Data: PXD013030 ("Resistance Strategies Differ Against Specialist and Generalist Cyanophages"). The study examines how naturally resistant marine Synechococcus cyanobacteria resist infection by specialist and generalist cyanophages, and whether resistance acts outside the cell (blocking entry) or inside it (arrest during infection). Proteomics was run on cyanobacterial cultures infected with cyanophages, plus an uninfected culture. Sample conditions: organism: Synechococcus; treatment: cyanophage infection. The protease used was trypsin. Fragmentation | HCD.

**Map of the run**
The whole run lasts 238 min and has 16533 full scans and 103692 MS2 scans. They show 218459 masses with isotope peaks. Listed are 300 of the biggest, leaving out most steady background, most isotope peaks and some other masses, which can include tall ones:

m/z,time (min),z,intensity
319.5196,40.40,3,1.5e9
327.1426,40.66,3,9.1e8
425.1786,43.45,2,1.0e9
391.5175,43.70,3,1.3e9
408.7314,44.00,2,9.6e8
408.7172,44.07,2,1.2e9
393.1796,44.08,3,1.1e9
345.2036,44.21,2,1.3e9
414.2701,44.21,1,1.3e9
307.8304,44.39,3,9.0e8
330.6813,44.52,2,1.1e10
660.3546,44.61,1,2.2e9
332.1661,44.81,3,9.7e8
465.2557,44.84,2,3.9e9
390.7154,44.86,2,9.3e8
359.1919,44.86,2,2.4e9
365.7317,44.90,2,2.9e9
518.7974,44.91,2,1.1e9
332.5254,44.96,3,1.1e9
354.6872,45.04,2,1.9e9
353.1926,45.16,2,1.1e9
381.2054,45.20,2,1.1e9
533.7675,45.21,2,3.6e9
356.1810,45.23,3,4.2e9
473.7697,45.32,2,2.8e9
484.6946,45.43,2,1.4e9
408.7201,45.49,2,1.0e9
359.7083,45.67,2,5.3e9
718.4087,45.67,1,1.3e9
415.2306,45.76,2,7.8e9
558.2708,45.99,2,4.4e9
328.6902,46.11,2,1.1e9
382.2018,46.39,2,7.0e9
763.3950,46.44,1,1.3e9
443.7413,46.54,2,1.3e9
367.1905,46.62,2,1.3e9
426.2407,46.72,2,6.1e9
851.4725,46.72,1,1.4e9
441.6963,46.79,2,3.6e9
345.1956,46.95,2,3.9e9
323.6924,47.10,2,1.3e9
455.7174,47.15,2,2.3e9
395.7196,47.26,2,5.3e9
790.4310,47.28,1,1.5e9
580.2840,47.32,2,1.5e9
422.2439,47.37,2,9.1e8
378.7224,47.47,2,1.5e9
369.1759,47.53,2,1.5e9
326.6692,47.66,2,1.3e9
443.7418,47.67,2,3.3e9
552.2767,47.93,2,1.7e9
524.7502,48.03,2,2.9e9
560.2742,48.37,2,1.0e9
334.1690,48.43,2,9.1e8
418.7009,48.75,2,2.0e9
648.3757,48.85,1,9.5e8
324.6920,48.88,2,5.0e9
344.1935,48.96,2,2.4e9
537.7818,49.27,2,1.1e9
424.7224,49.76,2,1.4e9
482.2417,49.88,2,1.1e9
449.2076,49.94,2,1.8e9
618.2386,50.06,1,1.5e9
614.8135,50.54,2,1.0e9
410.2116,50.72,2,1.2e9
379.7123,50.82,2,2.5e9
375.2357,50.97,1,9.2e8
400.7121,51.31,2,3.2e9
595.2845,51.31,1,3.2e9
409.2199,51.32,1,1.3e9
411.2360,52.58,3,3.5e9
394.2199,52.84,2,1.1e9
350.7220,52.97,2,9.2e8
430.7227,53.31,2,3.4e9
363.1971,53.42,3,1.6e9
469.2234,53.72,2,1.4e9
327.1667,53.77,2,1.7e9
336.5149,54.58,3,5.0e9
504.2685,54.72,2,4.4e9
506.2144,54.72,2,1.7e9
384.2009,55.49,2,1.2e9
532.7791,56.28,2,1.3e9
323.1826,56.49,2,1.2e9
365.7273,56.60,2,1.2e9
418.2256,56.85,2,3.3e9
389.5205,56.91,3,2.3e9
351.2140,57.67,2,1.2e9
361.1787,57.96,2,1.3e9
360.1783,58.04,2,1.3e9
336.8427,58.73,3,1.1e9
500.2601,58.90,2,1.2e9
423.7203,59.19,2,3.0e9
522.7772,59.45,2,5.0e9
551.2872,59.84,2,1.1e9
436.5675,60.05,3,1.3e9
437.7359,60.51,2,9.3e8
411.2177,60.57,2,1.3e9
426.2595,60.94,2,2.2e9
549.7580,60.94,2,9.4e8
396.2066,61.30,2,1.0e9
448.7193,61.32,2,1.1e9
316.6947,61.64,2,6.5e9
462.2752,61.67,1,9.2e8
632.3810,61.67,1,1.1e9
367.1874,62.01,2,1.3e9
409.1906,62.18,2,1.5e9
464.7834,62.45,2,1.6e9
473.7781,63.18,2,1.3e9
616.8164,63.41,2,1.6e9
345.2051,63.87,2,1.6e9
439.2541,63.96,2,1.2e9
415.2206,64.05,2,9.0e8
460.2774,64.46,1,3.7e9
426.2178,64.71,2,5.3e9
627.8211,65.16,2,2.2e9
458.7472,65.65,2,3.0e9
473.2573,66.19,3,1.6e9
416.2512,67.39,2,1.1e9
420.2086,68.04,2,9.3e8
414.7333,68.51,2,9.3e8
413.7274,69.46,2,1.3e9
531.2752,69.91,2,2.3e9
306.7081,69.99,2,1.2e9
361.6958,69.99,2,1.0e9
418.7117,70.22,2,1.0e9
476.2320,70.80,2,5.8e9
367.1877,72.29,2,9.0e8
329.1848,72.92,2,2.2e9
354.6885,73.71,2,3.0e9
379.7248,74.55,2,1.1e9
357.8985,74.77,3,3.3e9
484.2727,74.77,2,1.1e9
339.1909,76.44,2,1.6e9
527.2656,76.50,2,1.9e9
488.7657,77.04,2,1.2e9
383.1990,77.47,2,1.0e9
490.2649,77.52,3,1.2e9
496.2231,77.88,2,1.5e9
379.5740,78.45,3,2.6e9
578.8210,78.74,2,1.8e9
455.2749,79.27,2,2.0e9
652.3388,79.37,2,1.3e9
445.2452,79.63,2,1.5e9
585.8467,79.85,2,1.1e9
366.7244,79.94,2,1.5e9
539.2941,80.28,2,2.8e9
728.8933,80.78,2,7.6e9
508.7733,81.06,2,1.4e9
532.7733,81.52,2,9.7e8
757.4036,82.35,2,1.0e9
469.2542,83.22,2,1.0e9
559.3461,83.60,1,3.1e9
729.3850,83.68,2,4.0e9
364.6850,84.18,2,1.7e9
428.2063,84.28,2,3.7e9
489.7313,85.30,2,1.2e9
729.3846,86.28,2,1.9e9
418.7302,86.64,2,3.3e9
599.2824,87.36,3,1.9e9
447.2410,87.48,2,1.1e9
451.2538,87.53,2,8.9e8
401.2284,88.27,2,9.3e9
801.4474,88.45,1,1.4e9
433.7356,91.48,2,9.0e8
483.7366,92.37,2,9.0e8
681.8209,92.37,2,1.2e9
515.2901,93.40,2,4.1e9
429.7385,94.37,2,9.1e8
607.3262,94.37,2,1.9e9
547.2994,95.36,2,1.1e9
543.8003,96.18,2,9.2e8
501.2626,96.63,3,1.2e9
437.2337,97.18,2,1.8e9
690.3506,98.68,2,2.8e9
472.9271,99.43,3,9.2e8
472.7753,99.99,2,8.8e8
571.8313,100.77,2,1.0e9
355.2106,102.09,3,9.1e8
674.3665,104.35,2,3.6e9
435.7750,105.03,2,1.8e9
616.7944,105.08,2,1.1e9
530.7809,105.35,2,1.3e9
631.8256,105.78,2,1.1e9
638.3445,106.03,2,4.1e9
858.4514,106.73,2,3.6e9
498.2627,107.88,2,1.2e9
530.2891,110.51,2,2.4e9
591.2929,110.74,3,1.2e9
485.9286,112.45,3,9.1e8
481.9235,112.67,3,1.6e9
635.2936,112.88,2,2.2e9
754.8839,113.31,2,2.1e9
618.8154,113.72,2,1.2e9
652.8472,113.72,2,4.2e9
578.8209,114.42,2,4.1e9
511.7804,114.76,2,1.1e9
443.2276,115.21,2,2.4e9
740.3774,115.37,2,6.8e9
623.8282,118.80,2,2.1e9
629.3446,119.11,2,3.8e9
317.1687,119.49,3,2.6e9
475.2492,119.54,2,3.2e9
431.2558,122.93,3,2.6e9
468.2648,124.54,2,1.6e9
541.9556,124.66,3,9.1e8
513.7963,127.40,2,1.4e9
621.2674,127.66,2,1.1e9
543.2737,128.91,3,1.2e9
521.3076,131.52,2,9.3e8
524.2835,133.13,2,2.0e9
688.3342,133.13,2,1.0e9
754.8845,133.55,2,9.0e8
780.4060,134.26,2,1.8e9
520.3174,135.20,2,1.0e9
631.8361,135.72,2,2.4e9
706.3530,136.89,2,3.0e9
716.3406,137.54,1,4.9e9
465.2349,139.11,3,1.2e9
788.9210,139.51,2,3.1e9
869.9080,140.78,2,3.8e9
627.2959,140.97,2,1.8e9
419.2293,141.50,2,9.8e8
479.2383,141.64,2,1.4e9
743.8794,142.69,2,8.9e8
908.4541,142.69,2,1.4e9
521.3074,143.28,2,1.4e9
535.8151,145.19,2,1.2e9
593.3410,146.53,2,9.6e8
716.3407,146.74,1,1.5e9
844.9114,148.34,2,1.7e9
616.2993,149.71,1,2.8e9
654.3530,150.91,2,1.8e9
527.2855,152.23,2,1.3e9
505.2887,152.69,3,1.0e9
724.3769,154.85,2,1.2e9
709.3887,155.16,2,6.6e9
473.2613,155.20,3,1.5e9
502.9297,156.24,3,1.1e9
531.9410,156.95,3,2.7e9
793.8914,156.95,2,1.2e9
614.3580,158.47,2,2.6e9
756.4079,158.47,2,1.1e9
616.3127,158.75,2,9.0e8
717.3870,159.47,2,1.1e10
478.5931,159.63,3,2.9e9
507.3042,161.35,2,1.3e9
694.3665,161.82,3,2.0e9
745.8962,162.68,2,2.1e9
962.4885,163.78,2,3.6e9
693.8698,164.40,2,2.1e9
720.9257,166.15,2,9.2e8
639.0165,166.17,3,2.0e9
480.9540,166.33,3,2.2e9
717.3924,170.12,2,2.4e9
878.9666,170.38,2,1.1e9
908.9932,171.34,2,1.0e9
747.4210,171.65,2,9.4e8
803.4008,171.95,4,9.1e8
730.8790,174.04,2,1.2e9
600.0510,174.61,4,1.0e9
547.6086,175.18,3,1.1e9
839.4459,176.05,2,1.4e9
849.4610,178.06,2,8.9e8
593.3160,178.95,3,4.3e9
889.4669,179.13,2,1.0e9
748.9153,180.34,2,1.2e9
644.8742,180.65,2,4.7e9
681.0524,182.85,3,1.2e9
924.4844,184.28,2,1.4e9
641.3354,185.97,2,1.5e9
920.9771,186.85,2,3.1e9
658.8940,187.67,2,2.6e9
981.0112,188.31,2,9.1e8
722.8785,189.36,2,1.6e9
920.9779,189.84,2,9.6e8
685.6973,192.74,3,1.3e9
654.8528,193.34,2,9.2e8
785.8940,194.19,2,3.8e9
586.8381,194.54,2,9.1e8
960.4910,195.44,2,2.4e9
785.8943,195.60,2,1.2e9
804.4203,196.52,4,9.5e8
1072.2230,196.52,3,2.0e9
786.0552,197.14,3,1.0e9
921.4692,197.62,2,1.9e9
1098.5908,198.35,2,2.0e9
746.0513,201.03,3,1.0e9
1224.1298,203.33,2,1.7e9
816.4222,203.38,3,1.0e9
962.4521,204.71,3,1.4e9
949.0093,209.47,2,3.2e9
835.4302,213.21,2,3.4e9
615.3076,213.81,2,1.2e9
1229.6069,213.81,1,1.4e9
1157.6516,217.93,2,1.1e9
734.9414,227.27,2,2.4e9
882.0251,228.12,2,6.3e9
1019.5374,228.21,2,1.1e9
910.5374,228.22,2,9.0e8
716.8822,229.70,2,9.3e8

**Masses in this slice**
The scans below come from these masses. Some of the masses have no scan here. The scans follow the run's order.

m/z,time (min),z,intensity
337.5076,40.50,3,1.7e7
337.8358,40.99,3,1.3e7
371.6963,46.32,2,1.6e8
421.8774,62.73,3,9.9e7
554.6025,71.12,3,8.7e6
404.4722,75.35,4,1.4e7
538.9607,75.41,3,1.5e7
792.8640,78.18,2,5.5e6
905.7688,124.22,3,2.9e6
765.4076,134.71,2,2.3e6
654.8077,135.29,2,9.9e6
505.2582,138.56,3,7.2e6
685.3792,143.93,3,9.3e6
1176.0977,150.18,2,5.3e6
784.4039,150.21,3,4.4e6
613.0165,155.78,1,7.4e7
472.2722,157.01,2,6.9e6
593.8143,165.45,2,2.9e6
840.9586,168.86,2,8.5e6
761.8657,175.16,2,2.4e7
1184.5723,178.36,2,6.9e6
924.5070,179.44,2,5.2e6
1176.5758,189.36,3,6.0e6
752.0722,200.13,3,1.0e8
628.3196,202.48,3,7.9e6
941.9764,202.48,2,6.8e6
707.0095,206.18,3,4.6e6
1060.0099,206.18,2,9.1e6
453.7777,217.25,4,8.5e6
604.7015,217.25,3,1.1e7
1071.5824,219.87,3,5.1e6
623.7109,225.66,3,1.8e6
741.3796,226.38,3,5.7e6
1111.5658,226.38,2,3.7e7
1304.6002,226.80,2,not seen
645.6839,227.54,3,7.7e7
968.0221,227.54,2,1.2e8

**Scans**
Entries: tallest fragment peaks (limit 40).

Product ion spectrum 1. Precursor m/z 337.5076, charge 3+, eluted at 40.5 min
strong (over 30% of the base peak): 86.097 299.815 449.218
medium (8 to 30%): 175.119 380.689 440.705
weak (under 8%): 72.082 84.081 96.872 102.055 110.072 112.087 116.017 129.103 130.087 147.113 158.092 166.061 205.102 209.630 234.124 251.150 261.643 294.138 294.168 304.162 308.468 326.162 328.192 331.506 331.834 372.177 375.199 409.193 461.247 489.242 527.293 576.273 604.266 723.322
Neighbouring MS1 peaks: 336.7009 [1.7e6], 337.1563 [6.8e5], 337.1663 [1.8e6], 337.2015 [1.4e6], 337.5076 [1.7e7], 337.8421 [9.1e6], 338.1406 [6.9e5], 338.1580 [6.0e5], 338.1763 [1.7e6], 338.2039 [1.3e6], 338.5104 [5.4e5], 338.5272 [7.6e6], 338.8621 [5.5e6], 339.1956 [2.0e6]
What it could be:
- IHRDNAER | probable, 90%
Matched peaks:
86.097: immonium L/I
102.055: immonium E
110.072: immonium H
112.087: immonium R-NH3
158.092: y1-NH3+
175.119: y1+
251.150: b2+
261.643: b4++
294.168: internal-HR
299.815: y7+++
304.162: y2+
331.506: parent-H2O+++
331.834: parent-NH3+++
372.177: y6-NH3++
375.199: y3+
380.689: y6++
409.193: internal-HRD
440.705: y7-NH3++
449.218: y7++
489.242: y4+
604.266: y5+

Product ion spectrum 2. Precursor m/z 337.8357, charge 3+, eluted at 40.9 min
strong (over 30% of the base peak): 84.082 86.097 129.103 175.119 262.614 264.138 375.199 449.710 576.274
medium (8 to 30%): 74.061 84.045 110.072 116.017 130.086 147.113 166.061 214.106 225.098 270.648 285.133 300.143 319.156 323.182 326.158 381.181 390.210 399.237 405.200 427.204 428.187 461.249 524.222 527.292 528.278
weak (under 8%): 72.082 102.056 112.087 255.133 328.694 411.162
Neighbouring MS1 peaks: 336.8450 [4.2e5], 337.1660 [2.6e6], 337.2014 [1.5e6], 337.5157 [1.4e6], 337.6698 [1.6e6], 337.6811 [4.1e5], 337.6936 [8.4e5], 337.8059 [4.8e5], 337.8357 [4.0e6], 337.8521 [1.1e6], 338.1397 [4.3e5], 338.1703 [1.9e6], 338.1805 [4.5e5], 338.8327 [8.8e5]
Relative to scan 1, this peptide measures about 0.98 Da heavier. Recurring here: scan 1's y1+ and y3+. Shifted by that mass, divided by the ion's charge: that scan's y6++ to 381.181, y7++ to 449.710, y7+++ to 300.143.
What it could be:
- IHRDN(+0.98)AER | probable, 90%
Matched peaks:
84.045: immonium E-H2O
86.097: immonium L/I
102.056: immonium E
110.072: immonium H
112.087: immonium R-NH3
175.119: y1+
300.143: y7+++
319.156: b5++
375.199: y3+
381.181: y6++
449.710: y7++
524.222: internal-HRDN(+0.98)

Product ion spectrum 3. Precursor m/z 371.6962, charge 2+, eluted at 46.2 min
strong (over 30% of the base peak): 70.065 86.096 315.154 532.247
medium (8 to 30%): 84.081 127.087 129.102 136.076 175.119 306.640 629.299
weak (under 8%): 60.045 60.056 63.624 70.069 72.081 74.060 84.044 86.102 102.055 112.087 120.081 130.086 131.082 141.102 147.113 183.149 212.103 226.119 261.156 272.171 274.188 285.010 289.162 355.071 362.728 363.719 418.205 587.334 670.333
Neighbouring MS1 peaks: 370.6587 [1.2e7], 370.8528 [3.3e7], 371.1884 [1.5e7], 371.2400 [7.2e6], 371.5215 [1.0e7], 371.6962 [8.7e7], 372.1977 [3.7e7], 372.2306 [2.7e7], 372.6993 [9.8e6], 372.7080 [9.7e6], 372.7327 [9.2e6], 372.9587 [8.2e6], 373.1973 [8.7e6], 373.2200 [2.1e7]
What it could be:
- LPNGADR | favoured, 70%
- something else | outside chance, 30%
Matched peaks:
70.065: immonium P
86.096: immonium L/I
112.087: immonium R-NH3
175.119: y1+
183.149: a2+
212.103: internal-PN
306.640: y6-NH3++
315.154: y6++
418.205: y4+
532.247: y5+
629.299: y6+

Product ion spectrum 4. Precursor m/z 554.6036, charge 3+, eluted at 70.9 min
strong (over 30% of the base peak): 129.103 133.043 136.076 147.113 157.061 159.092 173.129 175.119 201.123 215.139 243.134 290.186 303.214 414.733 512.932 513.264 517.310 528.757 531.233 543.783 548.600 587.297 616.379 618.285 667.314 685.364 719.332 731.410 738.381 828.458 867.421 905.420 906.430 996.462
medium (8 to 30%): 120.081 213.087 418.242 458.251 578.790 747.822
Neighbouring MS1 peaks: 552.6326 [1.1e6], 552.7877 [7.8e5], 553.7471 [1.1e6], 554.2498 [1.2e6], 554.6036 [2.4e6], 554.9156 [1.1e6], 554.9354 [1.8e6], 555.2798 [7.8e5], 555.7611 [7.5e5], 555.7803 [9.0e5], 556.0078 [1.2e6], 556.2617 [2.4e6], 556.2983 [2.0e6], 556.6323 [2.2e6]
What it could be:
- QSLC(+57.02)SGNSPDVVDRK | secure, 99%
Matched peaks:
129.103: y1-H2O+
133.043: immonium C(cam)
147.113: y1+
303.214: y2+
414.733: y7++
418.242: y3+
458.251: y8++
517.310: y4+
543.783: y10++
548.600: parent-H2O+++
578.790: y11-NH3++
587.297: y11++
616.379: y5+
667.314: y12++
731.410: y6+
828.458: y7+

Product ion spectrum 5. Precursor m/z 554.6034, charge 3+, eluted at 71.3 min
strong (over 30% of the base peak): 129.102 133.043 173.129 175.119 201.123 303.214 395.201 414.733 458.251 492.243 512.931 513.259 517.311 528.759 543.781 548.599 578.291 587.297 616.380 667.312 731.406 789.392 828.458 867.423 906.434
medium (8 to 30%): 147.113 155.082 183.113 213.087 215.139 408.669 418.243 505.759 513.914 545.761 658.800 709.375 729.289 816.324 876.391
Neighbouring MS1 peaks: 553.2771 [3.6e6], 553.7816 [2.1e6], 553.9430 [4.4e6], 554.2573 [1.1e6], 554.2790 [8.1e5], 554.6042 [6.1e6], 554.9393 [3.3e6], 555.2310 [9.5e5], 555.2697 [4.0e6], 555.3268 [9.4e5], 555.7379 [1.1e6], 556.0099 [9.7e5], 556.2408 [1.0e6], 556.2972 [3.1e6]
The same precursor as scan 4 and at about the same time. The peaks in common include that scan's y5+, y6+, y7+, y7++, y8++, y10++, y11++ and y12++.
What it could be:
- QSLC(+57.02)SGNSPDVVDRK | secure, 99%
Matched peaks:
129.102: y1-H2O+
133.043: immonium C(cam)
147.113: y1+
173.129: internal-SL-CO
183.113: internal-SL-H2O
201.123: internal-SL
213.087: internal-PD
303.214: y2+
414.733: y7++
418.243: y3+
458.251: y8++
517.311: y4+
543.781: y10++
548.599: parent-H2O+++
578.291: y11-H2O++
587.297: y11++
616.380: y5+
658.800: y12-NH3++
667.312: y12++
731.406: y6+
816.324: b8-H2O+
828.458: y7+

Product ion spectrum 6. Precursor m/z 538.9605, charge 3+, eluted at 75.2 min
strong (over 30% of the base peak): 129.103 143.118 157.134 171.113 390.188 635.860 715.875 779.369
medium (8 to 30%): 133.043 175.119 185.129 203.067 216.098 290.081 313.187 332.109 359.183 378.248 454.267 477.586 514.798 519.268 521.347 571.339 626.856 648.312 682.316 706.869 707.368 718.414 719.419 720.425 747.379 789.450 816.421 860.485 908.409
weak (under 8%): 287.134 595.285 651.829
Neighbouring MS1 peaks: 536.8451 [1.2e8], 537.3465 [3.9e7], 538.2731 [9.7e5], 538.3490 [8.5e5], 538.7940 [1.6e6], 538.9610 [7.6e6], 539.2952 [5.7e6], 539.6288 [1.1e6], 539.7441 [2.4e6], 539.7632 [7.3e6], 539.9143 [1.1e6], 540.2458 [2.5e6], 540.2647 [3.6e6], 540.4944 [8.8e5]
What it could be:
- ALC(+57.02)ELSADNRKPLK | probable, 90%
Matched peaks:
129.103: y1-H2O+
133.043: immonium C(cam)
157.134: a2+
185.129: b2+
378.248: y6++
477.586: y12+++
514.798: y9++
571.339: y10++
626.856: y11-H2O++
635.860: y11++
706.869: y12-H2O++
707.368: y12-NH3++
715.875: y12++
Apparently also in the isolation window: GLEPSYEQR (2+), giving b2+ 171.113, y1+ 175.119, y4+ 595.285, y5+ 682.316, y6+ 779.369, y7+ 908.409

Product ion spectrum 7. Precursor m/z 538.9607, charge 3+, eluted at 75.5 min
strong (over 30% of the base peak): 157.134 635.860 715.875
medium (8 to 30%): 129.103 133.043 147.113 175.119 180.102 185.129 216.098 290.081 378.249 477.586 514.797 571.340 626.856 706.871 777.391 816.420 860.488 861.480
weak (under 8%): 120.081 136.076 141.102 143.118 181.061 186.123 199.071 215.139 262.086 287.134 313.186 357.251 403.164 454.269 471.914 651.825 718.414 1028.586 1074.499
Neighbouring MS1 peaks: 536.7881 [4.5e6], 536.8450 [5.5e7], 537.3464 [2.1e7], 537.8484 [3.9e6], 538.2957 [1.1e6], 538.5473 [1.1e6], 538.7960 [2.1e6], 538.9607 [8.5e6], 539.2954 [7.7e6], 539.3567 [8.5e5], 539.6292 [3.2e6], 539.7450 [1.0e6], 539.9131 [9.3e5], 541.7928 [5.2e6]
Same precursor as scan 6 and at about the same time. The peaks in common include that scan's b2+, y6++, y9++, y10++, y11++, y12++ and y12+++.
What it could be:
- ALC(+57.02)ELSADNRKPLK | secure, 99%
Matched peaks:
129.103: y1-H2O+
133.043: immonium C(cam)
147.113: y1+
157.134: a2+
185.129: b2+
262.086: internal-C(+57.02)E-CO
290.081: internal-C(+57.02)E
357.251: y3+
378.249: y6++
403.164: internal-LC(+57.02)E
477.586: y12+++
514.797: y9++
571.340: y10++
626.856: y11-H2O++
635.860: y11++
706.871: y12-H2O++
715.875: y12++
1028.586: y9+

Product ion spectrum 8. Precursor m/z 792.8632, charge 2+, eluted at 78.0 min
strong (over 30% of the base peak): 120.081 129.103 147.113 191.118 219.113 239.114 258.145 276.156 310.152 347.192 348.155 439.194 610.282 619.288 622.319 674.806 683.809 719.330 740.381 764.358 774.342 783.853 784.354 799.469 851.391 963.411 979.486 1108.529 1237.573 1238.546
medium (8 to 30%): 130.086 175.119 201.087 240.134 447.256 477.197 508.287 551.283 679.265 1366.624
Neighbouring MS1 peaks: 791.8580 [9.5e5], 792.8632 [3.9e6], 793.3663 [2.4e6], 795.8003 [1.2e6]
What it could be:
- FAEEEKNDAGFAEK | secure, 99%
Matched peaks:
120.081: immonium F
129.103: y1-H2O+
130.086: y1-NH3+
147.113: y1+
191.118: a2+
201.087: internal-AE
219.113: b2+
258.145: y2-H2O+
276.156: y2+
347.192: y3+
348.155: b3+
477.197: b4+
551.283: y5+
610.282: y11-H2O++
619.288: y11++
622.319: y6+
674.806: y12-H2O++
683.809: y12++
719.330: y13++
783.853: parent-H2O++
784.354: parent-NH3++
851.391: y8+
963.411: b8+
979.486: y9+
1108.529: y10+
1237.573: y11+
1238.546: b11+
1366.624: y12+

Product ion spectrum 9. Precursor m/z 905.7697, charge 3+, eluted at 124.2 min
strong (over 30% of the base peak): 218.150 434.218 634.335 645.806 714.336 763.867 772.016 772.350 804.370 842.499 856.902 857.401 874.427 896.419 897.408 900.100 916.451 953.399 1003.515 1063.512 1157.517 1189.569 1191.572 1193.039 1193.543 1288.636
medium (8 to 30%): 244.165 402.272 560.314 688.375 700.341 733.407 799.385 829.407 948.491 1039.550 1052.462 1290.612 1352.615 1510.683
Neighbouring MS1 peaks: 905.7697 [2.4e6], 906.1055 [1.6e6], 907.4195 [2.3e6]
What it could be:
- RYEAYGWHVQHVADGNTDVDAIAK | probable, 90%
Matched peaks:
218.150: y2+
402.272: y4+
645.806: b10++
714.336: b11++
763.867: b12++
799.385: b13++
856.902: b14++
857.401: b14++ isotope
900.100: parent-NH3+++
1003.515: y10+
1157.517: b20++
1189.569: y12+
1193.039: b21++
1193.543: b21++ isotope
1288.636: y13+
1290.612: b10+

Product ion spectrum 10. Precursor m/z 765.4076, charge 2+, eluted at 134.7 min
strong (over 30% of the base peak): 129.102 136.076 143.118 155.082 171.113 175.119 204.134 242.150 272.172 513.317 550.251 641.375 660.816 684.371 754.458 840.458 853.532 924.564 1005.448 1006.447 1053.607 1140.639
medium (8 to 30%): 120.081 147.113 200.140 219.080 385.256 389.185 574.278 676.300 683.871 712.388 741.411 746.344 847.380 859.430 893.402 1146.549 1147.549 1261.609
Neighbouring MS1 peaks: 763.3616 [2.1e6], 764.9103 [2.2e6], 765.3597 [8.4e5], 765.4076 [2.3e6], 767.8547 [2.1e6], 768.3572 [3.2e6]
What it could be:
- VAAM(+15.99)SEAVLQQLPR with an M+1 precursor | probable, 90%
Matched peaks:
143.118: a2+
171.113: b2+
175.119: y1+
219.080: internal-AM(+15.99)
242.150: b3+
272.172: y2+
385.256: y3+
389.185: b4+
513.317: y4+
641.375: y5+
676.300: b7+
754.458: y6+
853.532: y7+
924.564: y8+
1053.607: y9+
1140.639: y10+

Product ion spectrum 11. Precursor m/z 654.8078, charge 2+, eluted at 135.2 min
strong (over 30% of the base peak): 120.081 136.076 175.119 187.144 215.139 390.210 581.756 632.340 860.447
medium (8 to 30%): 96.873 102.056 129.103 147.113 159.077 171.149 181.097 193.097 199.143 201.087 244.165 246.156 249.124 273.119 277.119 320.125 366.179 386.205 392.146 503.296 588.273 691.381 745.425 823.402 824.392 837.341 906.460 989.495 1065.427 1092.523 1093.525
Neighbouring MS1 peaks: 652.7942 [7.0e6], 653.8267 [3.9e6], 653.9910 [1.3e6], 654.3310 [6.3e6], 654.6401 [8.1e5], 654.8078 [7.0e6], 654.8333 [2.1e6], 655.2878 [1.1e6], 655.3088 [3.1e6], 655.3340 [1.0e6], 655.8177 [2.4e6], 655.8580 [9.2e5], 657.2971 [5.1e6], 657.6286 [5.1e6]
What it could be:
- GDFEDLELSQR | secure, 99%
Matched peaks:
102.056: immonium E
120.081: immonium F
175.119: y1+
320.125: b3+
390.210: y3+
392.146: internal-DFE
503.296: y4+
632.340: y5+
745.425: y6+
860.447: y7+
989.495: y8+

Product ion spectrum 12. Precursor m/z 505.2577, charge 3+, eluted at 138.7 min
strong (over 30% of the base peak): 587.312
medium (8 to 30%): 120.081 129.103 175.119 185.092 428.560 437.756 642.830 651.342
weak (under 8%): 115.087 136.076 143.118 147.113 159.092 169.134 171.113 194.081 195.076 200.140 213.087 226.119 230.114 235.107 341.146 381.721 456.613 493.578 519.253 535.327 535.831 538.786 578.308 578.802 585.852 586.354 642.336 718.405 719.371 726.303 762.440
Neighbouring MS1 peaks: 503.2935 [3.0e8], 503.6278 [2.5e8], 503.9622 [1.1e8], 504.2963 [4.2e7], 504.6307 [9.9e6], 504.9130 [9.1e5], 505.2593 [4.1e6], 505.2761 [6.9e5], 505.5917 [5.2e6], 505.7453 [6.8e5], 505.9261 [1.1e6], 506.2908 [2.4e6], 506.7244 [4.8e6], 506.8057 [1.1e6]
What it could be:
- DPQPSDRPLFWR | secure, 99%
Matched peaks:
120.081: immonium F
159.092: immonium W
175.119: y1+
185.092: a2+
195.076: b2-H2O+
213.087: b2+
226.119: internal-PQ
341.146: b3+
437.756: y6++
538.786: y8++
578.308: y9-H2O++
578.802: y9-NH3++
587.312: y9++
642.336: y10-H2O++
642.830: y10-NH3++
651.342: y10++
718.405: y5+

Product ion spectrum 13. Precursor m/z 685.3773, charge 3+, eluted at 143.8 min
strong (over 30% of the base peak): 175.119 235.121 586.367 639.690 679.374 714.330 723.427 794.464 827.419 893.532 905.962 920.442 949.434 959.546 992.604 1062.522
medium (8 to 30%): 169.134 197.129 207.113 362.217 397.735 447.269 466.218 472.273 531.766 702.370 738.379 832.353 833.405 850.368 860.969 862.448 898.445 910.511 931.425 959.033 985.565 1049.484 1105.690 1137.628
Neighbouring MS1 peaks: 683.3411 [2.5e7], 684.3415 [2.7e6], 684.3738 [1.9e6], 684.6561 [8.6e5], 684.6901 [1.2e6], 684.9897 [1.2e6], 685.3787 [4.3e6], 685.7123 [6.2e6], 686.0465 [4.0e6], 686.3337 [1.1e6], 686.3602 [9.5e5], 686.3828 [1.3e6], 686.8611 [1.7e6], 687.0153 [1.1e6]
What it could be:
- HPVDQDGTVLVVAHNAILR | secure, 99%
Matched peaks:
169.134: internal-PV-CO
175.119: y1+
197.129: internal-PV
235.121: b2+
362.217: y6++
397.735: y7++
447.269: y8++
466.218: b9-H2O++
531.766: b10++
586.367: y5+
639.690: y18+++
679.374: parent-H2O+++
723.427: y6+
794.464: y7+
827.419: b16++
832.353: b8-H2O+
850.368: b8+
860.969: y16++
893.532: y8+
910.511: y17++
931.425: b9-H2O+
949.434: b9+
959.033: y18++
992.604: y9+
1062.522: b10+
1105.690: y10+

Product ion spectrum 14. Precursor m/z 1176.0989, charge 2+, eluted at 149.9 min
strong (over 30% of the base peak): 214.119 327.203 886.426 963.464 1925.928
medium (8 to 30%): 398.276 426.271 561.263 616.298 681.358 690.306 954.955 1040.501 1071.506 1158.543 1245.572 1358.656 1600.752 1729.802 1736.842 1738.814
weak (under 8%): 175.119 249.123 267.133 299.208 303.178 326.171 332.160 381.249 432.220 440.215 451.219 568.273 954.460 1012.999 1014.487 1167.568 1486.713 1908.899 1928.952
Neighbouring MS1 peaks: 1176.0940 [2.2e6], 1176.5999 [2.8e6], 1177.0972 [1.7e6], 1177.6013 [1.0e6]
What it could be:
- VNLVPVENQLSSGQPVEEEQR | secure, 99%
Matched peaks:
175.119: y1+
214.119: b2+
299.208: a3+
303.178: y2+
326.171: internal-PVE
327.203: b3+
398.276: a4+
426.271: b4+
432.220: y3+
440.215: internal-PVEN
561.263: y4+
568.273: internal-PVENQ
681.358: internal-PVENQL
690.306: y5+
886.426: y7+
954.460: y17-H2O++
954.955: y17-NH3++
963.464: y17++
1012.999: y18++
1014.487: y8+
1071.506: y9+
1158.543: y10+
1245.572: y11+
1358.656: y12+
1486.713: y13+
1600.752: y14+
1729.802: y15+
1908.899: y17-NH3+
1925.928: y17+

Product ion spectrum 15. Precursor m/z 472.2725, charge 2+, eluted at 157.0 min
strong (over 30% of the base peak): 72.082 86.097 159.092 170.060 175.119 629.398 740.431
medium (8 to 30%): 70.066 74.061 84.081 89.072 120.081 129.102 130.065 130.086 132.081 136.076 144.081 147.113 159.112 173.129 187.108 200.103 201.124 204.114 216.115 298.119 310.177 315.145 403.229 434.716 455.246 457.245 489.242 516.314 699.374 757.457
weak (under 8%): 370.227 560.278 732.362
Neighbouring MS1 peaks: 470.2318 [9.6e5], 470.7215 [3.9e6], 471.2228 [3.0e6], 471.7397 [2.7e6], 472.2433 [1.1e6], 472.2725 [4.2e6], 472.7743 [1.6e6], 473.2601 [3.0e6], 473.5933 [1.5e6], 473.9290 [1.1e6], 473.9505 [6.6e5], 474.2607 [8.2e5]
What it could be:
- WQILLDR | secure, 99%
Matched peaks:
86.097: immonium L/I
159.092: immonium W
175.119: y1+
298.119: b2-NH3+
315.145: b2+
370.227: y6-H2O++
403.229: y3+
516.314: y4+
629.398: y5+
740.431: y6-NH3+
757.457: y6+

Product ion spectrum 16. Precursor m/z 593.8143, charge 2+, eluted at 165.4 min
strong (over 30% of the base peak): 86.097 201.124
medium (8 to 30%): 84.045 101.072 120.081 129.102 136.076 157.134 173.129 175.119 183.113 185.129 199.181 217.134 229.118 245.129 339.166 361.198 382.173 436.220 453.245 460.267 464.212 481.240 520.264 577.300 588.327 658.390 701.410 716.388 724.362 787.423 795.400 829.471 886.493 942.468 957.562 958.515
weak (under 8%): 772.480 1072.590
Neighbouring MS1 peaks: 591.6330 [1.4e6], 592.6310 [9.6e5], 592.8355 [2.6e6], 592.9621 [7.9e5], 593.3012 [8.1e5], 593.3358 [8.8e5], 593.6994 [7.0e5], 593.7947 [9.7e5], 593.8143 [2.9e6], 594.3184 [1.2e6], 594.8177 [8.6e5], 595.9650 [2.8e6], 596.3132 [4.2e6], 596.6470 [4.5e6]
What it could be:
- DLEQLQVWR | secure, 99%
Matched peaks:
84.045: immonium E-H2O
86.097: immonium L/I
101.072: immonium Q
175.119: y1+
201.124: a2+
229.118: b2+
361.198: y2+
460.267: y3+
588.327: y4+
701.410: y5+
829.471: y6+
958.515: y7+

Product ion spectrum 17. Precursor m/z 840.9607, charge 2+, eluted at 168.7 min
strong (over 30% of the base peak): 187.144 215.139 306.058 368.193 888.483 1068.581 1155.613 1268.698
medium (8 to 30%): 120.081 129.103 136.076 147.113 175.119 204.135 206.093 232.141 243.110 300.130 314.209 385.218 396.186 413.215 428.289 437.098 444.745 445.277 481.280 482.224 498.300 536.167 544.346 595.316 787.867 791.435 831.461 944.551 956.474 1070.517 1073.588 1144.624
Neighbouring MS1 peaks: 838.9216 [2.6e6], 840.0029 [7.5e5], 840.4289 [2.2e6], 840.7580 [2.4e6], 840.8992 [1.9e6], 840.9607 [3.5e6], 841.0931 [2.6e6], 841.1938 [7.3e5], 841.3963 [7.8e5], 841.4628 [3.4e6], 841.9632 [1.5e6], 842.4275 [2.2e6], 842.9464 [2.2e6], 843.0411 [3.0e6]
What it could be:
- GGQGLISPNAAELLQGR | probable, 90%
Matched peaks:
175.119: y1+
232.141: y2+
243.110: b3+
300.130: b4+
314.209: internal-LIS
385.218: a5+
396.186: b5-NH3+
413.215: b5+
595.316: b7-H2O+
1068.581: y10+
1155.613: y11+
1268.698: y12+

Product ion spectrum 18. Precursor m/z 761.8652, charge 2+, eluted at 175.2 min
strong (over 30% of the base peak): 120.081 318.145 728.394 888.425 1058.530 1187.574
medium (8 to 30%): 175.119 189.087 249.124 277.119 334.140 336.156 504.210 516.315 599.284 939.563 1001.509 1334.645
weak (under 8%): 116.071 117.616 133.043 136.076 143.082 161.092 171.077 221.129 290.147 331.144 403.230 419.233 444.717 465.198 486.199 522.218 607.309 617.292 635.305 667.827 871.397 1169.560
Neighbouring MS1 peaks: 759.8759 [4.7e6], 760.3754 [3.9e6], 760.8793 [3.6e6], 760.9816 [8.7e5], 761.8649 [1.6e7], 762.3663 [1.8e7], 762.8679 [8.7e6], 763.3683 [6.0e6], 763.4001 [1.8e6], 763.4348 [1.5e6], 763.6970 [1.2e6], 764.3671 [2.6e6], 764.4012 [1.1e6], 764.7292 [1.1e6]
What it could be:
- STFEGLC(+57.02)PDLLDR | secure, 99%
Matched peaks:
120.081: immonium F
133.043: immonium C(cam)
161.092: a2+
171.077: b2-H2O+
175.119: y1+
189.087: b2+
221.129: internal-TF-CO
249.124: internal-TF
277.119: internal-FE
290.147: y2+
318.145: b3-H2O+
331.144: internal-GLC(+57.02)
334.140: internal-FEG
336.156: b3+
403.230: y3+
444.717: y7++
465.198: b4+
486.199: internal-LC(+57.02)PD
504.210: b5-H2O+
516.315: y4+
522.218: b5+
607.309: a6+
617.292: b6-H2O+
635.305: b6+
667.827: y11++
728.394: y6+
871.397: y7-NH3+
888.425: y7+
1001.509: y8+
1058.530: y9+
1169.560: y10-H2O+
1187.574: y10+
1334.645: y11+

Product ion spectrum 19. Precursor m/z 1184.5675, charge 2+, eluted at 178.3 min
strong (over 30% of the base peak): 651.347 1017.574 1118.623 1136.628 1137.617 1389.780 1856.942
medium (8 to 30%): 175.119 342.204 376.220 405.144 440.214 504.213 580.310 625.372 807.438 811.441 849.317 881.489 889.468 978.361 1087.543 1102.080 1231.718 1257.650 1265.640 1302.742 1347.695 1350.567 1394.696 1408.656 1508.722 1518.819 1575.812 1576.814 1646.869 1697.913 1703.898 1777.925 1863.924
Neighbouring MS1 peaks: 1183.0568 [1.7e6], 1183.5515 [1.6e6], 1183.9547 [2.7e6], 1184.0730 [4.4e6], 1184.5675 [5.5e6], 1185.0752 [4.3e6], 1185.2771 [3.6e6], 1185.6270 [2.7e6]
What it could be:
- ADAM(+15.99)VC(+57.02)GGAESAITPLGVAGFASAK with an M+1 precursor | secure, 99%
Matched peaks:
376.220: y4+
405.144: b4+
440.214: b5-CH4SO+
504.213: b5+
580.310: y6+
651.347: y7+
807.438: y9+
849.317: b9+
978.361: b10+
1017.574: y11+
1118.623: y12+
1302.742: y14+
1350.567: b14+
1389.780: y15+
1518.819: y16+
1646.869: y18+
1703.898: y19+
1863.924: y20+

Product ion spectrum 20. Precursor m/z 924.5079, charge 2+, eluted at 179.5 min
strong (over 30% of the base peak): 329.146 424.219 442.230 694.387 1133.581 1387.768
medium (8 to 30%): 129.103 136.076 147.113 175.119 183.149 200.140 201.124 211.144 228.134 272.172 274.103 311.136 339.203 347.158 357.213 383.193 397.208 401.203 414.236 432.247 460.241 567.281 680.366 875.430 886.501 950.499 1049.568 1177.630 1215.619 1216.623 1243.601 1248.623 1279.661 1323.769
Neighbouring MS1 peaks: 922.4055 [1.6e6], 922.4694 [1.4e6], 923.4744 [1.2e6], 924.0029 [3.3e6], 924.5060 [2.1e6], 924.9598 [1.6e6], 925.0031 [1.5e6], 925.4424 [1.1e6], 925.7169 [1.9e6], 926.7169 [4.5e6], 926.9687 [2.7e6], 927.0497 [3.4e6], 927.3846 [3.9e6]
What it could be:
- SGTTLPLQVGM(+15.99)SLTANIK with an M+1 precursor | probable, 90%
Matched peaks:
129.103: y1-H2O+
147.113: y1+
329.146: b4-H2O+
339.203: internal-PLQ
347.158: b4+
357.213: y3-NH3+
432.247: a5+
442.230: b5-H2O+
460.241: b5+
694.387: y13++
886.501: y9-CH4SO+
950.499: y9+
1049.568: y10+
1177.630: y11+
1323.769: y13-CH4SO+
1387.768: y13+

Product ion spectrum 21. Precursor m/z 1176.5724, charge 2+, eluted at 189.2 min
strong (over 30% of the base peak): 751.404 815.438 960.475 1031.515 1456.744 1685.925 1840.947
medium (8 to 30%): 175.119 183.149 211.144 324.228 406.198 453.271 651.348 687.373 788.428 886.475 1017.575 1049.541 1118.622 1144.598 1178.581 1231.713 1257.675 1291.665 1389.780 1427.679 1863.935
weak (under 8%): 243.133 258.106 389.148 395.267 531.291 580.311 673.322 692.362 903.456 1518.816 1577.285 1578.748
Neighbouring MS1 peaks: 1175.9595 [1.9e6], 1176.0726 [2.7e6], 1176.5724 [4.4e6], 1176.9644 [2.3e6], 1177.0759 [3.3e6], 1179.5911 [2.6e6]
What it could be:
- ADAMVC(+57.02)GGAESAITPLGVAGFASAK with an M+1 precursor | probable, 90%
Matched peaks:
258.106: b3+
389.148: b4+
580.311: y6+
651.348: y7+
751.404: y16-NH3++
815.438: y18-NH3++
1017.575: y11+
1118.622: y12+
1231.713: y13+
1389.780: y15+
1518.816: y16+
1863.935: y20+

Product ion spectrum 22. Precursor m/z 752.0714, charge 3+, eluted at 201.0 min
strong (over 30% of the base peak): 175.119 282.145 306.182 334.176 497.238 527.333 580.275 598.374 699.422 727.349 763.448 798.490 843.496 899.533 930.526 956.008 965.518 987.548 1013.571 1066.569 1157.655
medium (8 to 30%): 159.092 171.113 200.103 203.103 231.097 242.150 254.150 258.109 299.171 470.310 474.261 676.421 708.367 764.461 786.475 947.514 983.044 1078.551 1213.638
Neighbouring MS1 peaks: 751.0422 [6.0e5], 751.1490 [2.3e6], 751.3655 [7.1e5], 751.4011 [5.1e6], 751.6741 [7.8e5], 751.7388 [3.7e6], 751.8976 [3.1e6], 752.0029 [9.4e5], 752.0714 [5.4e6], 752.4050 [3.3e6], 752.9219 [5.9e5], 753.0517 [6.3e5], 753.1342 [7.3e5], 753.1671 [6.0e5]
What it could be:
- WTDVIDRTDPNSILQPLLR with an M+2 precursor | outside chance, 30%
- WTDVIDRTDPN(+0.98)SILQPLLR with an M+1 precursor | outside chance, 5%
- something else | favoured, 65%
A deamidated peptide is hard to tell from a heavier isotope of the unmodified one.
Matched peaks (first sequence):
159.092: immonium W
175.119: y1+
470.310: y8++
527.333: y9++
983.044: y17++

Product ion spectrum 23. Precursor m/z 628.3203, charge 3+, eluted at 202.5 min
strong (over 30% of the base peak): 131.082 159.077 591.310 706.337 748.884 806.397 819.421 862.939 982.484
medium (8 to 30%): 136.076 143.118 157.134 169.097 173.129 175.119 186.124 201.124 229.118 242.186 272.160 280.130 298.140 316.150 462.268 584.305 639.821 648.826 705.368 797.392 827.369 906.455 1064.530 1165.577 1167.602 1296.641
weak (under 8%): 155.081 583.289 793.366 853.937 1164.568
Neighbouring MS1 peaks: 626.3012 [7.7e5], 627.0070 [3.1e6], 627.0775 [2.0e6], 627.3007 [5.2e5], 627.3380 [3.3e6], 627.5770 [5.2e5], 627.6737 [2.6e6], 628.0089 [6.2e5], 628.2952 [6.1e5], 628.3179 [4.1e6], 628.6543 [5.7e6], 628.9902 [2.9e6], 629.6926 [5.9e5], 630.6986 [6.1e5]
What it could be:
- SAIDSIEK(+57.02)YLDESSLR | probable, 90%
Matched peaks:
131.082: a2+
136.076: immonium Y
159.077: b2+
173.129: internal-SI-CO
175.119: y1+
201.124: internal-SI
229.118: internal-ID
272.160: b3+
298.140: internal-IDS-H2O
316.150: internal-IDS
462.268: y4+
584.305: y9++
591.310: y5+
639.821: y10-H2O++
648.826: y10++
705.368: y11++
706.337: y6+
748.884: y12++
797.392: y13-H2O++
806.397: y13++
819.421: y7+
853.937: y14-H2O++
862.939: y14++
982.484: y8+
1064.530: b9+
1167.602: y9+
1296.641: y10+

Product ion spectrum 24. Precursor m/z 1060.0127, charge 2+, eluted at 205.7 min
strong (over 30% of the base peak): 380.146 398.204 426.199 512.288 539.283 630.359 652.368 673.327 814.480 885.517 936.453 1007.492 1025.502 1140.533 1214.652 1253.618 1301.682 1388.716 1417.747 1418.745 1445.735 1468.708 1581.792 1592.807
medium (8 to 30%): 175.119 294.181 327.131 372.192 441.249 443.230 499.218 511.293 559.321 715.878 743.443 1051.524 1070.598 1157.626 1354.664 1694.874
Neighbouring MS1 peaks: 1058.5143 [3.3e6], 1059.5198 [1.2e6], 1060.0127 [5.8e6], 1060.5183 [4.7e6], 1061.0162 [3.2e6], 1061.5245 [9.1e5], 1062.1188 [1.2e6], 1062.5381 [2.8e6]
What it could be:
- YTDFFGSSGSNAAAIAAEALR | secure, 99%
Matched peaks:
175.119: y1+
380.146: b3+
559.321: y5+
630.359: y6+
743.443: y7+
814.480: y8+
885.517: y9+
1070.598: y11+
1157.626: y12+
1214.652: y13+
1301.682: y14+
1388.716: y15+
1445.735: y16+
1592.807: y17+

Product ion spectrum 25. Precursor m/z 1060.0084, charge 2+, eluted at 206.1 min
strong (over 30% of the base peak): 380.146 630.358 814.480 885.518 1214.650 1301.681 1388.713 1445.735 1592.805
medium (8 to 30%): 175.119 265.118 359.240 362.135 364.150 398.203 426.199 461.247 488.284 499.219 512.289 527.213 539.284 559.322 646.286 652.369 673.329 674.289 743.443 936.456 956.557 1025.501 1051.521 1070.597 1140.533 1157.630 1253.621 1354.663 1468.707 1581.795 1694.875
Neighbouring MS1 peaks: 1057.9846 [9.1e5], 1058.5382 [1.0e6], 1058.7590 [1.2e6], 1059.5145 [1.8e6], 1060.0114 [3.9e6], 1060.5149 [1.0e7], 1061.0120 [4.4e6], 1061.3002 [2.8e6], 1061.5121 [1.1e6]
The same precursor as scan 24 and at about the same time. The peaks in common include scan 24's y9+, y11+, y12+, y13+, y14+, y15+, y16+ and y17+.
What it could be:
- YTDFFGSSGSNAAAIAAEALR | secure, 99%
Matched peaks:
175.119: y1+
265.118: b2+
359.240: y3+
362.135: b3-H2O+
364.150: internal-TDF
380.146: b3+
488.284: y4+
499.219: a4+
527.213: b4+
559.322: y5+
630.358: y6+
646.286: a5+
674.289: b5+
743.443: y7+
814.480: y8+
885.518: y9+
956.557: y10+
1070.597: y11+
1157.630: y12+
1214.650: y13+
1301.681: y14+
1388.713: y15+
1445.735: y16+
1592.805: y17+

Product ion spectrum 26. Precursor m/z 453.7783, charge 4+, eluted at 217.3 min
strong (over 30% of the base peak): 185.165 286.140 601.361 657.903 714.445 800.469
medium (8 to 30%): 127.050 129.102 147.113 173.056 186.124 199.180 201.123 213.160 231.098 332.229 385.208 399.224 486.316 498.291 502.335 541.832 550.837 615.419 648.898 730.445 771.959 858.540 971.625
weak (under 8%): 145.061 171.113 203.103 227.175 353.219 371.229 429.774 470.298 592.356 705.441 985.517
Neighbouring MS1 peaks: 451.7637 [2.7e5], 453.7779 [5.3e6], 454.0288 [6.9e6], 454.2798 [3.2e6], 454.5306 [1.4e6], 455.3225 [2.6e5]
What it could be:
- VLGDLLTELKDLGLGKK | secure, 99%
Matched peaks:
129.102: y1-H2O+
145.061: internal-GD-CO
147.113: y1+
171.113: internal-LG
173.056: internal-GD
185.165: a2+
186.124: internal-GK
199.180: internal-LL-CO
203.103: internal-TE-CO
213.160: b2+
227.175: internal-LL
231.098: internal-TE
286.140: internal-LGD
332.229: y3+
353.219: internal-ELK-H2O
371.229: internal-ELK
385.208: b4+
399.224: internal-LGDL
429.774: y8++
470.298: a5+
486.316: y9++
498.291: b5+
502.335: y5+
550.837: y10++
592.356: y11-H2O++
601.361: y11++
615.419: y6+
648.898: y12-H2O++
657.903: y12++
705.441: y13-H2O++
714.445: y13++
730.445: y7+
771.959: y14++
800.469: y15++
858.540: y8+
971.625: y9+

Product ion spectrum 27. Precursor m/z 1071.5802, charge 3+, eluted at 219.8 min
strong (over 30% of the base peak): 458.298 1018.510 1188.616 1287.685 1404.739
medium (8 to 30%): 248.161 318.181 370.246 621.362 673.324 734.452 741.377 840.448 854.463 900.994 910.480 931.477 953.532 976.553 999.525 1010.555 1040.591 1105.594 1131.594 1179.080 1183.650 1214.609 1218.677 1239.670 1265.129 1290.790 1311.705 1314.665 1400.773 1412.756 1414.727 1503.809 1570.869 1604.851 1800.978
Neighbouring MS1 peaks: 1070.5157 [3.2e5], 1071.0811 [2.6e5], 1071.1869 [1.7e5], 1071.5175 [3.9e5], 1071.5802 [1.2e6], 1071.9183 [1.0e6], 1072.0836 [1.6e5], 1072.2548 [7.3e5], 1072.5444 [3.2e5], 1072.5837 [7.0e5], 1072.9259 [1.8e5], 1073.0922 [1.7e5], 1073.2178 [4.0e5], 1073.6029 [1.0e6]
What it could be:
- AGKLPADAQFALQTPVTVGELENQLYPITK | secure, 99%
Matched peaks:
248.161: y2+
318.181: b7-H2O++
370.246: b4+
458.298: y4+
621.362: y5+
734.452: y6+
900.994: y16++
976.553: y8+
999.525: b10+
1105.594: y9+
1183.650: b12+
1218.677: y10+
1287.685: b25-H2O++
1311.705: b13+
1404.739: y12+
1412.756: b14+
1503.809: y13+
1604.851: y14+
1800.978: y16+

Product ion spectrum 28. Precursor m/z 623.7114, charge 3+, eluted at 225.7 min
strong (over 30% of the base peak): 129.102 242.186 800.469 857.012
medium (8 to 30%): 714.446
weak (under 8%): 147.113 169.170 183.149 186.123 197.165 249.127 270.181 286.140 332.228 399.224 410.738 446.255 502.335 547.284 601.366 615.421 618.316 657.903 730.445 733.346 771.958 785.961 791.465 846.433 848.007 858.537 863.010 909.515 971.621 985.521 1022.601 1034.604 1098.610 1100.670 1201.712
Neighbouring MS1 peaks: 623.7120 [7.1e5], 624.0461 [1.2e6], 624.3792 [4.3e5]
Relative to scan 26, this peptide measures about 57.03 Da heavier. The peaks in common include scan 26's y7+, y8+, y9+, y11++, y12++, y13++, y14++ and y15++. Shifted by that mass: scan 26's b2+ to 270.181.
What it could be:
- (+57.02)-VLGDLLTELKDLGLGKK | favoured, 80%
- something else | outside chance, 20%
Matched peaks:
129.102: a1+
147.113: y1+
186.123: internal-GK
242.186: a2+
270.181: b2+
286.140: internal-LGD
332.228: y3+
399.224: internal-LGDL
502.335: y5+
601.366: y11++
615.421: y6+
657.903: y12++
714.446: y13++
730.445: y7+
771.958: y14++
791.465: y15-H2O++
800.469: y15++
848.007: y16-H2O++
857.012: y16++
858.537: y8+
971.621: y9+
1100.670: y10+
1201.712: y11+

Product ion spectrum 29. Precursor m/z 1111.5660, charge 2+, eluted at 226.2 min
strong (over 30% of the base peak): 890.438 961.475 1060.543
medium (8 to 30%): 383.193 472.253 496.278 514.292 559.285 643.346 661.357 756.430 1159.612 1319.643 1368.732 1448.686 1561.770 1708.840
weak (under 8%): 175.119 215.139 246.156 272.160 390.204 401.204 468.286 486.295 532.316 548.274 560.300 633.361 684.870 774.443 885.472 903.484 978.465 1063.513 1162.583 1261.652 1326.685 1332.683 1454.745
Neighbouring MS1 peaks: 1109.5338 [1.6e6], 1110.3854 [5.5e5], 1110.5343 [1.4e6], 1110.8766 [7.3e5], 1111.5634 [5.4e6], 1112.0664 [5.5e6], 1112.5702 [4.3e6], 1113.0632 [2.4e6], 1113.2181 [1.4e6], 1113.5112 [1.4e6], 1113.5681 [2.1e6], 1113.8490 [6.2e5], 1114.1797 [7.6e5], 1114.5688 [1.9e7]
What it could be:
- ELTGLFLEC(+57.02)VVAPSFSPEAR | secure, 99%
Matched peaks:
175.119: y1+
215.139: a2+
246.156: y2+
272.160: internal-LTG
383.193: b4-H2O+
390.204: internal-FLE
401.204: b4+
472.253: y4+
486.295: a5+
496.278: b5-H2O+
514.292: b5+
559.285: y5+
633.361: a6+
643.346: b6-H2O+
661.357: b6+
756.430: b7-H2O+
774.443: b7+
885.472: b8-H2O+
890.438: y8+
903.484: b8+
961.475: y9+
1060.543: y10+
1063.513: b9+
1159.612: y11+
1162.583: b10+
1261.652: b11+
1319.643: y12+
1332.683: b12+
1448.686: y13+
1561.770: y14+
1708.840: y15+

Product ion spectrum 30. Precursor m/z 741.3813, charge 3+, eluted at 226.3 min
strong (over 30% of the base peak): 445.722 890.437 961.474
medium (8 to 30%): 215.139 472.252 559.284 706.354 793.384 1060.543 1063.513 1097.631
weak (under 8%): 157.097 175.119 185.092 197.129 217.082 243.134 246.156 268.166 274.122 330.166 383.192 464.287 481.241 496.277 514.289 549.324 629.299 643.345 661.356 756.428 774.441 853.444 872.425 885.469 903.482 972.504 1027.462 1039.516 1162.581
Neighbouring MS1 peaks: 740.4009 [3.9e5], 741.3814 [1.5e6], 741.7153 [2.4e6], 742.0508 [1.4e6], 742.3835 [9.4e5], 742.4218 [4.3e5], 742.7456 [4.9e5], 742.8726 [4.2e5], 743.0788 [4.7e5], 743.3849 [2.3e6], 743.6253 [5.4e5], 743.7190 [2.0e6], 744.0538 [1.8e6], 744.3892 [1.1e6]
Same neutral mass as scan 29, at another charge and at about the same time. The peaks in common include that scan's b10+, y1+, y2+, y4+, y5+, y8+, y9+ and y10+.
What it could be:
- ELTGLFLEC(+57.02)VVAPSFSPEAR | secure, 99%
Matched peaks:
157.097: internal-PS-CO
175.119: y1+
185.092: internal-PS
215.139: a2+
243.134: b2+
246.156: y2+
268.166: internal-VAP
383.192: b4-H2O+
445.722: y8++
472.252: y4+
481.241: y9++
496.277: b5-H2O+
514.289: b5+
559.284: y5+
643.345: b6-H2O+
661.356: b6+
706.354: y6+
756.428: b7-H2O+
774.441: b7+
793.384: y7+
872.425: y8-H2O+
885.469: b8-H2O+
890.437: y8+
903.482: b8+
961.474: y9+
1060.543: y10+
1063.513: b9+
1162.581: b10+

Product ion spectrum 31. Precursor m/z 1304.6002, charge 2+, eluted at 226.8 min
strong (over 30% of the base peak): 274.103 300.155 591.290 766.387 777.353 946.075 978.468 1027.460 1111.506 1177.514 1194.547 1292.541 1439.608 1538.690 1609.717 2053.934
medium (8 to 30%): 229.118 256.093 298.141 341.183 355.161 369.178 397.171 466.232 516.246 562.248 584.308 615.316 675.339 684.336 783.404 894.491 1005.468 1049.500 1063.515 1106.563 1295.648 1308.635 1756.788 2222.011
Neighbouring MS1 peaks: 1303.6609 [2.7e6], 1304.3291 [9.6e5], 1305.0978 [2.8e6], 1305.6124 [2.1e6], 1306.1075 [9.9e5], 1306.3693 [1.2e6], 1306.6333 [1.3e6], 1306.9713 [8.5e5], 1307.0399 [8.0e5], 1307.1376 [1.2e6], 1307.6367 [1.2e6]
What it could be:
- ADSLPAPAEFAVFDGDLDADWTER | secure, 99%
Matched peaks:
229.118: internal-DL
256.093: b3-H2O+
274.103: b3+
298.141: internal-PAE
300.155: internal-LDA
369.178: b4-H2O+
466.232: b5-H2O+
516.246: internal-PAEFA
591.290: y4+
615.316: internal-PAEFAV
777.353: y6+
1005.468: y8+
1027.460: y18++
1111.506: y20++
1177.514: y10+
1292.541: y11+
1439.608: y12+
1538.690: y13+
1609.717: y14+
1756.788: y15+
2053.934: y18+
2222.011: y20+

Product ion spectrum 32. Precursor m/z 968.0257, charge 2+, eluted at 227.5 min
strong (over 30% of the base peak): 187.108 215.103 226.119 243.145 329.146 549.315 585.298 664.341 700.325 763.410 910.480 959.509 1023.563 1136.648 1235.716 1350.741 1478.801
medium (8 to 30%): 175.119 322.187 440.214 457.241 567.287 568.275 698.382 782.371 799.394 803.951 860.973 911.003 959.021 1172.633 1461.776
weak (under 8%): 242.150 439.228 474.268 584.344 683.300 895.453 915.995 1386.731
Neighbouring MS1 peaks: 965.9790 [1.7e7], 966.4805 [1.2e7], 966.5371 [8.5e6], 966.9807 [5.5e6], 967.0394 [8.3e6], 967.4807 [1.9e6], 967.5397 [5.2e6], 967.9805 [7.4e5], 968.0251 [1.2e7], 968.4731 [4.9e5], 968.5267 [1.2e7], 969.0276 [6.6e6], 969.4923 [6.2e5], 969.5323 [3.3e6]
What it could be:
- DVNKQDVLLFVDNIFR | secure, 99%
Matched peaks:
175.119: y1+
187.108: a2+
215.103: b2+
243.145: internal-NK
322.187: y2+
329.146: b3+
439.228: b4-H2O+
440.214: b4-NH3+
457.241: b4+
549.315: y4+
567.287: b5-H2O+
568.275: b5-NH3+
585.298: b5+
664.341: y5+
683.300: b6-NH3+
700.325: b6+
763.410: y6+
782.371: b7-NH3+
799.394: b7+
803.951: y13++
860.973: y14++
895.453: b8-NH3+
910.480: y7+
959.021: parent-H2O++
959.509: parent-NH3++
1023.563: y8+
1136.648: y9+
1172.633: b10+
1235.716: y10+
1350.741: y11+
1386.731: b12+
1461.776: y12-NH3+
1478.801: y12+

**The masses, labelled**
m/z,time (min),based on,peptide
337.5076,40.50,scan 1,IHRDNAER
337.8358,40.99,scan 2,IHRDN(+0.98)AER
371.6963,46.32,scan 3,LPNGADR (uncertain)
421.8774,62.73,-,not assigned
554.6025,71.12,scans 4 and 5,QSLC(+57.02)SGNSPDVVDRK
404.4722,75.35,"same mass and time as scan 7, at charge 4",ALC(+57.02)ELSADNRKPLK
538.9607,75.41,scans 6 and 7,ALC(+57.02)ELSADNRKPLK
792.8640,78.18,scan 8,FAEEEKNDAGFAEK
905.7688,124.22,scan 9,RYEAYGWHVQHVADGNTDVDAIAK
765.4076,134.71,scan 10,VAAM(+15.99)SEAVLQQLPR with an M+1 precursor
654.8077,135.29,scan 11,GDFEDLELSQR
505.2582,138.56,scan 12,DPQPSDRPLFWR
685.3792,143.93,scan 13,HPVDQDGTVLVVAHNAILR
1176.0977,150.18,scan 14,VNLVPVENQLSSGQPVEEEQR
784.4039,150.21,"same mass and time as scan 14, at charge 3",VNLVPVENQLSSGQPVEEEQR
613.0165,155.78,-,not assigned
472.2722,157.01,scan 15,WQILLDR
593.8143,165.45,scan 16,DLEQLQVWR
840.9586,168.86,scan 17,GGQGLISPNAAELLQGR
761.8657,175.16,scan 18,STFEGLC(+57.02)PDLLDR
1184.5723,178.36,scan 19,ADAM(+15.99)VC(+57.02)GGAESAITPLGVAGFASAK with an M+1 precursor
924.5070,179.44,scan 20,SGTTLPLQVGM(+15.99)SLTANIK with an M+1 precursor
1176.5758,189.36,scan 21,ADAMVC(+57.02)GGAESAITPLGVAGFASAK with an M+1 precursor
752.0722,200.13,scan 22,WTDVIDRTDPNSILQPLLR with an M+2 precursor (only a guess)
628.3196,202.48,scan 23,SAIDSIEK(+57.02)YLDESSLR
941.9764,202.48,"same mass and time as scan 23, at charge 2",SAIDSIEK(+57.02)YLDESSLR
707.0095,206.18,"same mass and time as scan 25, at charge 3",YTDFFGSSGSNAAAIAAEALR
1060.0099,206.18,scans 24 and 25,YTDFFGSSGSNAAAIAAEALR
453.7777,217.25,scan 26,VLGDLLTELKDLGLGKK
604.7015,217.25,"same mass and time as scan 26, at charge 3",VLGDLLTELKDLGLGKK
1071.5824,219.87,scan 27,AGKLPADAQFALQTPVTVGELENQLYPITK
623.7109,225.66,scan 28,(+57.02)-VLGDLLTELKDLGLGKK (uncertain)
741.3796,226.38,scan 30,ELTGLFLEC(+57.02)VVAPSFSPEAR
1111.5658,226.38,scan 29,ELTGLFLEC(+57.02)VVAPSFSPEAR
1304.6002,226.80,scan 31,ADSLPAPAEFAVFDGDLDADWTER
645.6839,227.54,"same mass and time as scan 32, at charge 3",DVNKQDVLLFVDNIFR
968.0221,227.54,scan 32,DVNKQDVLLFVDNIFR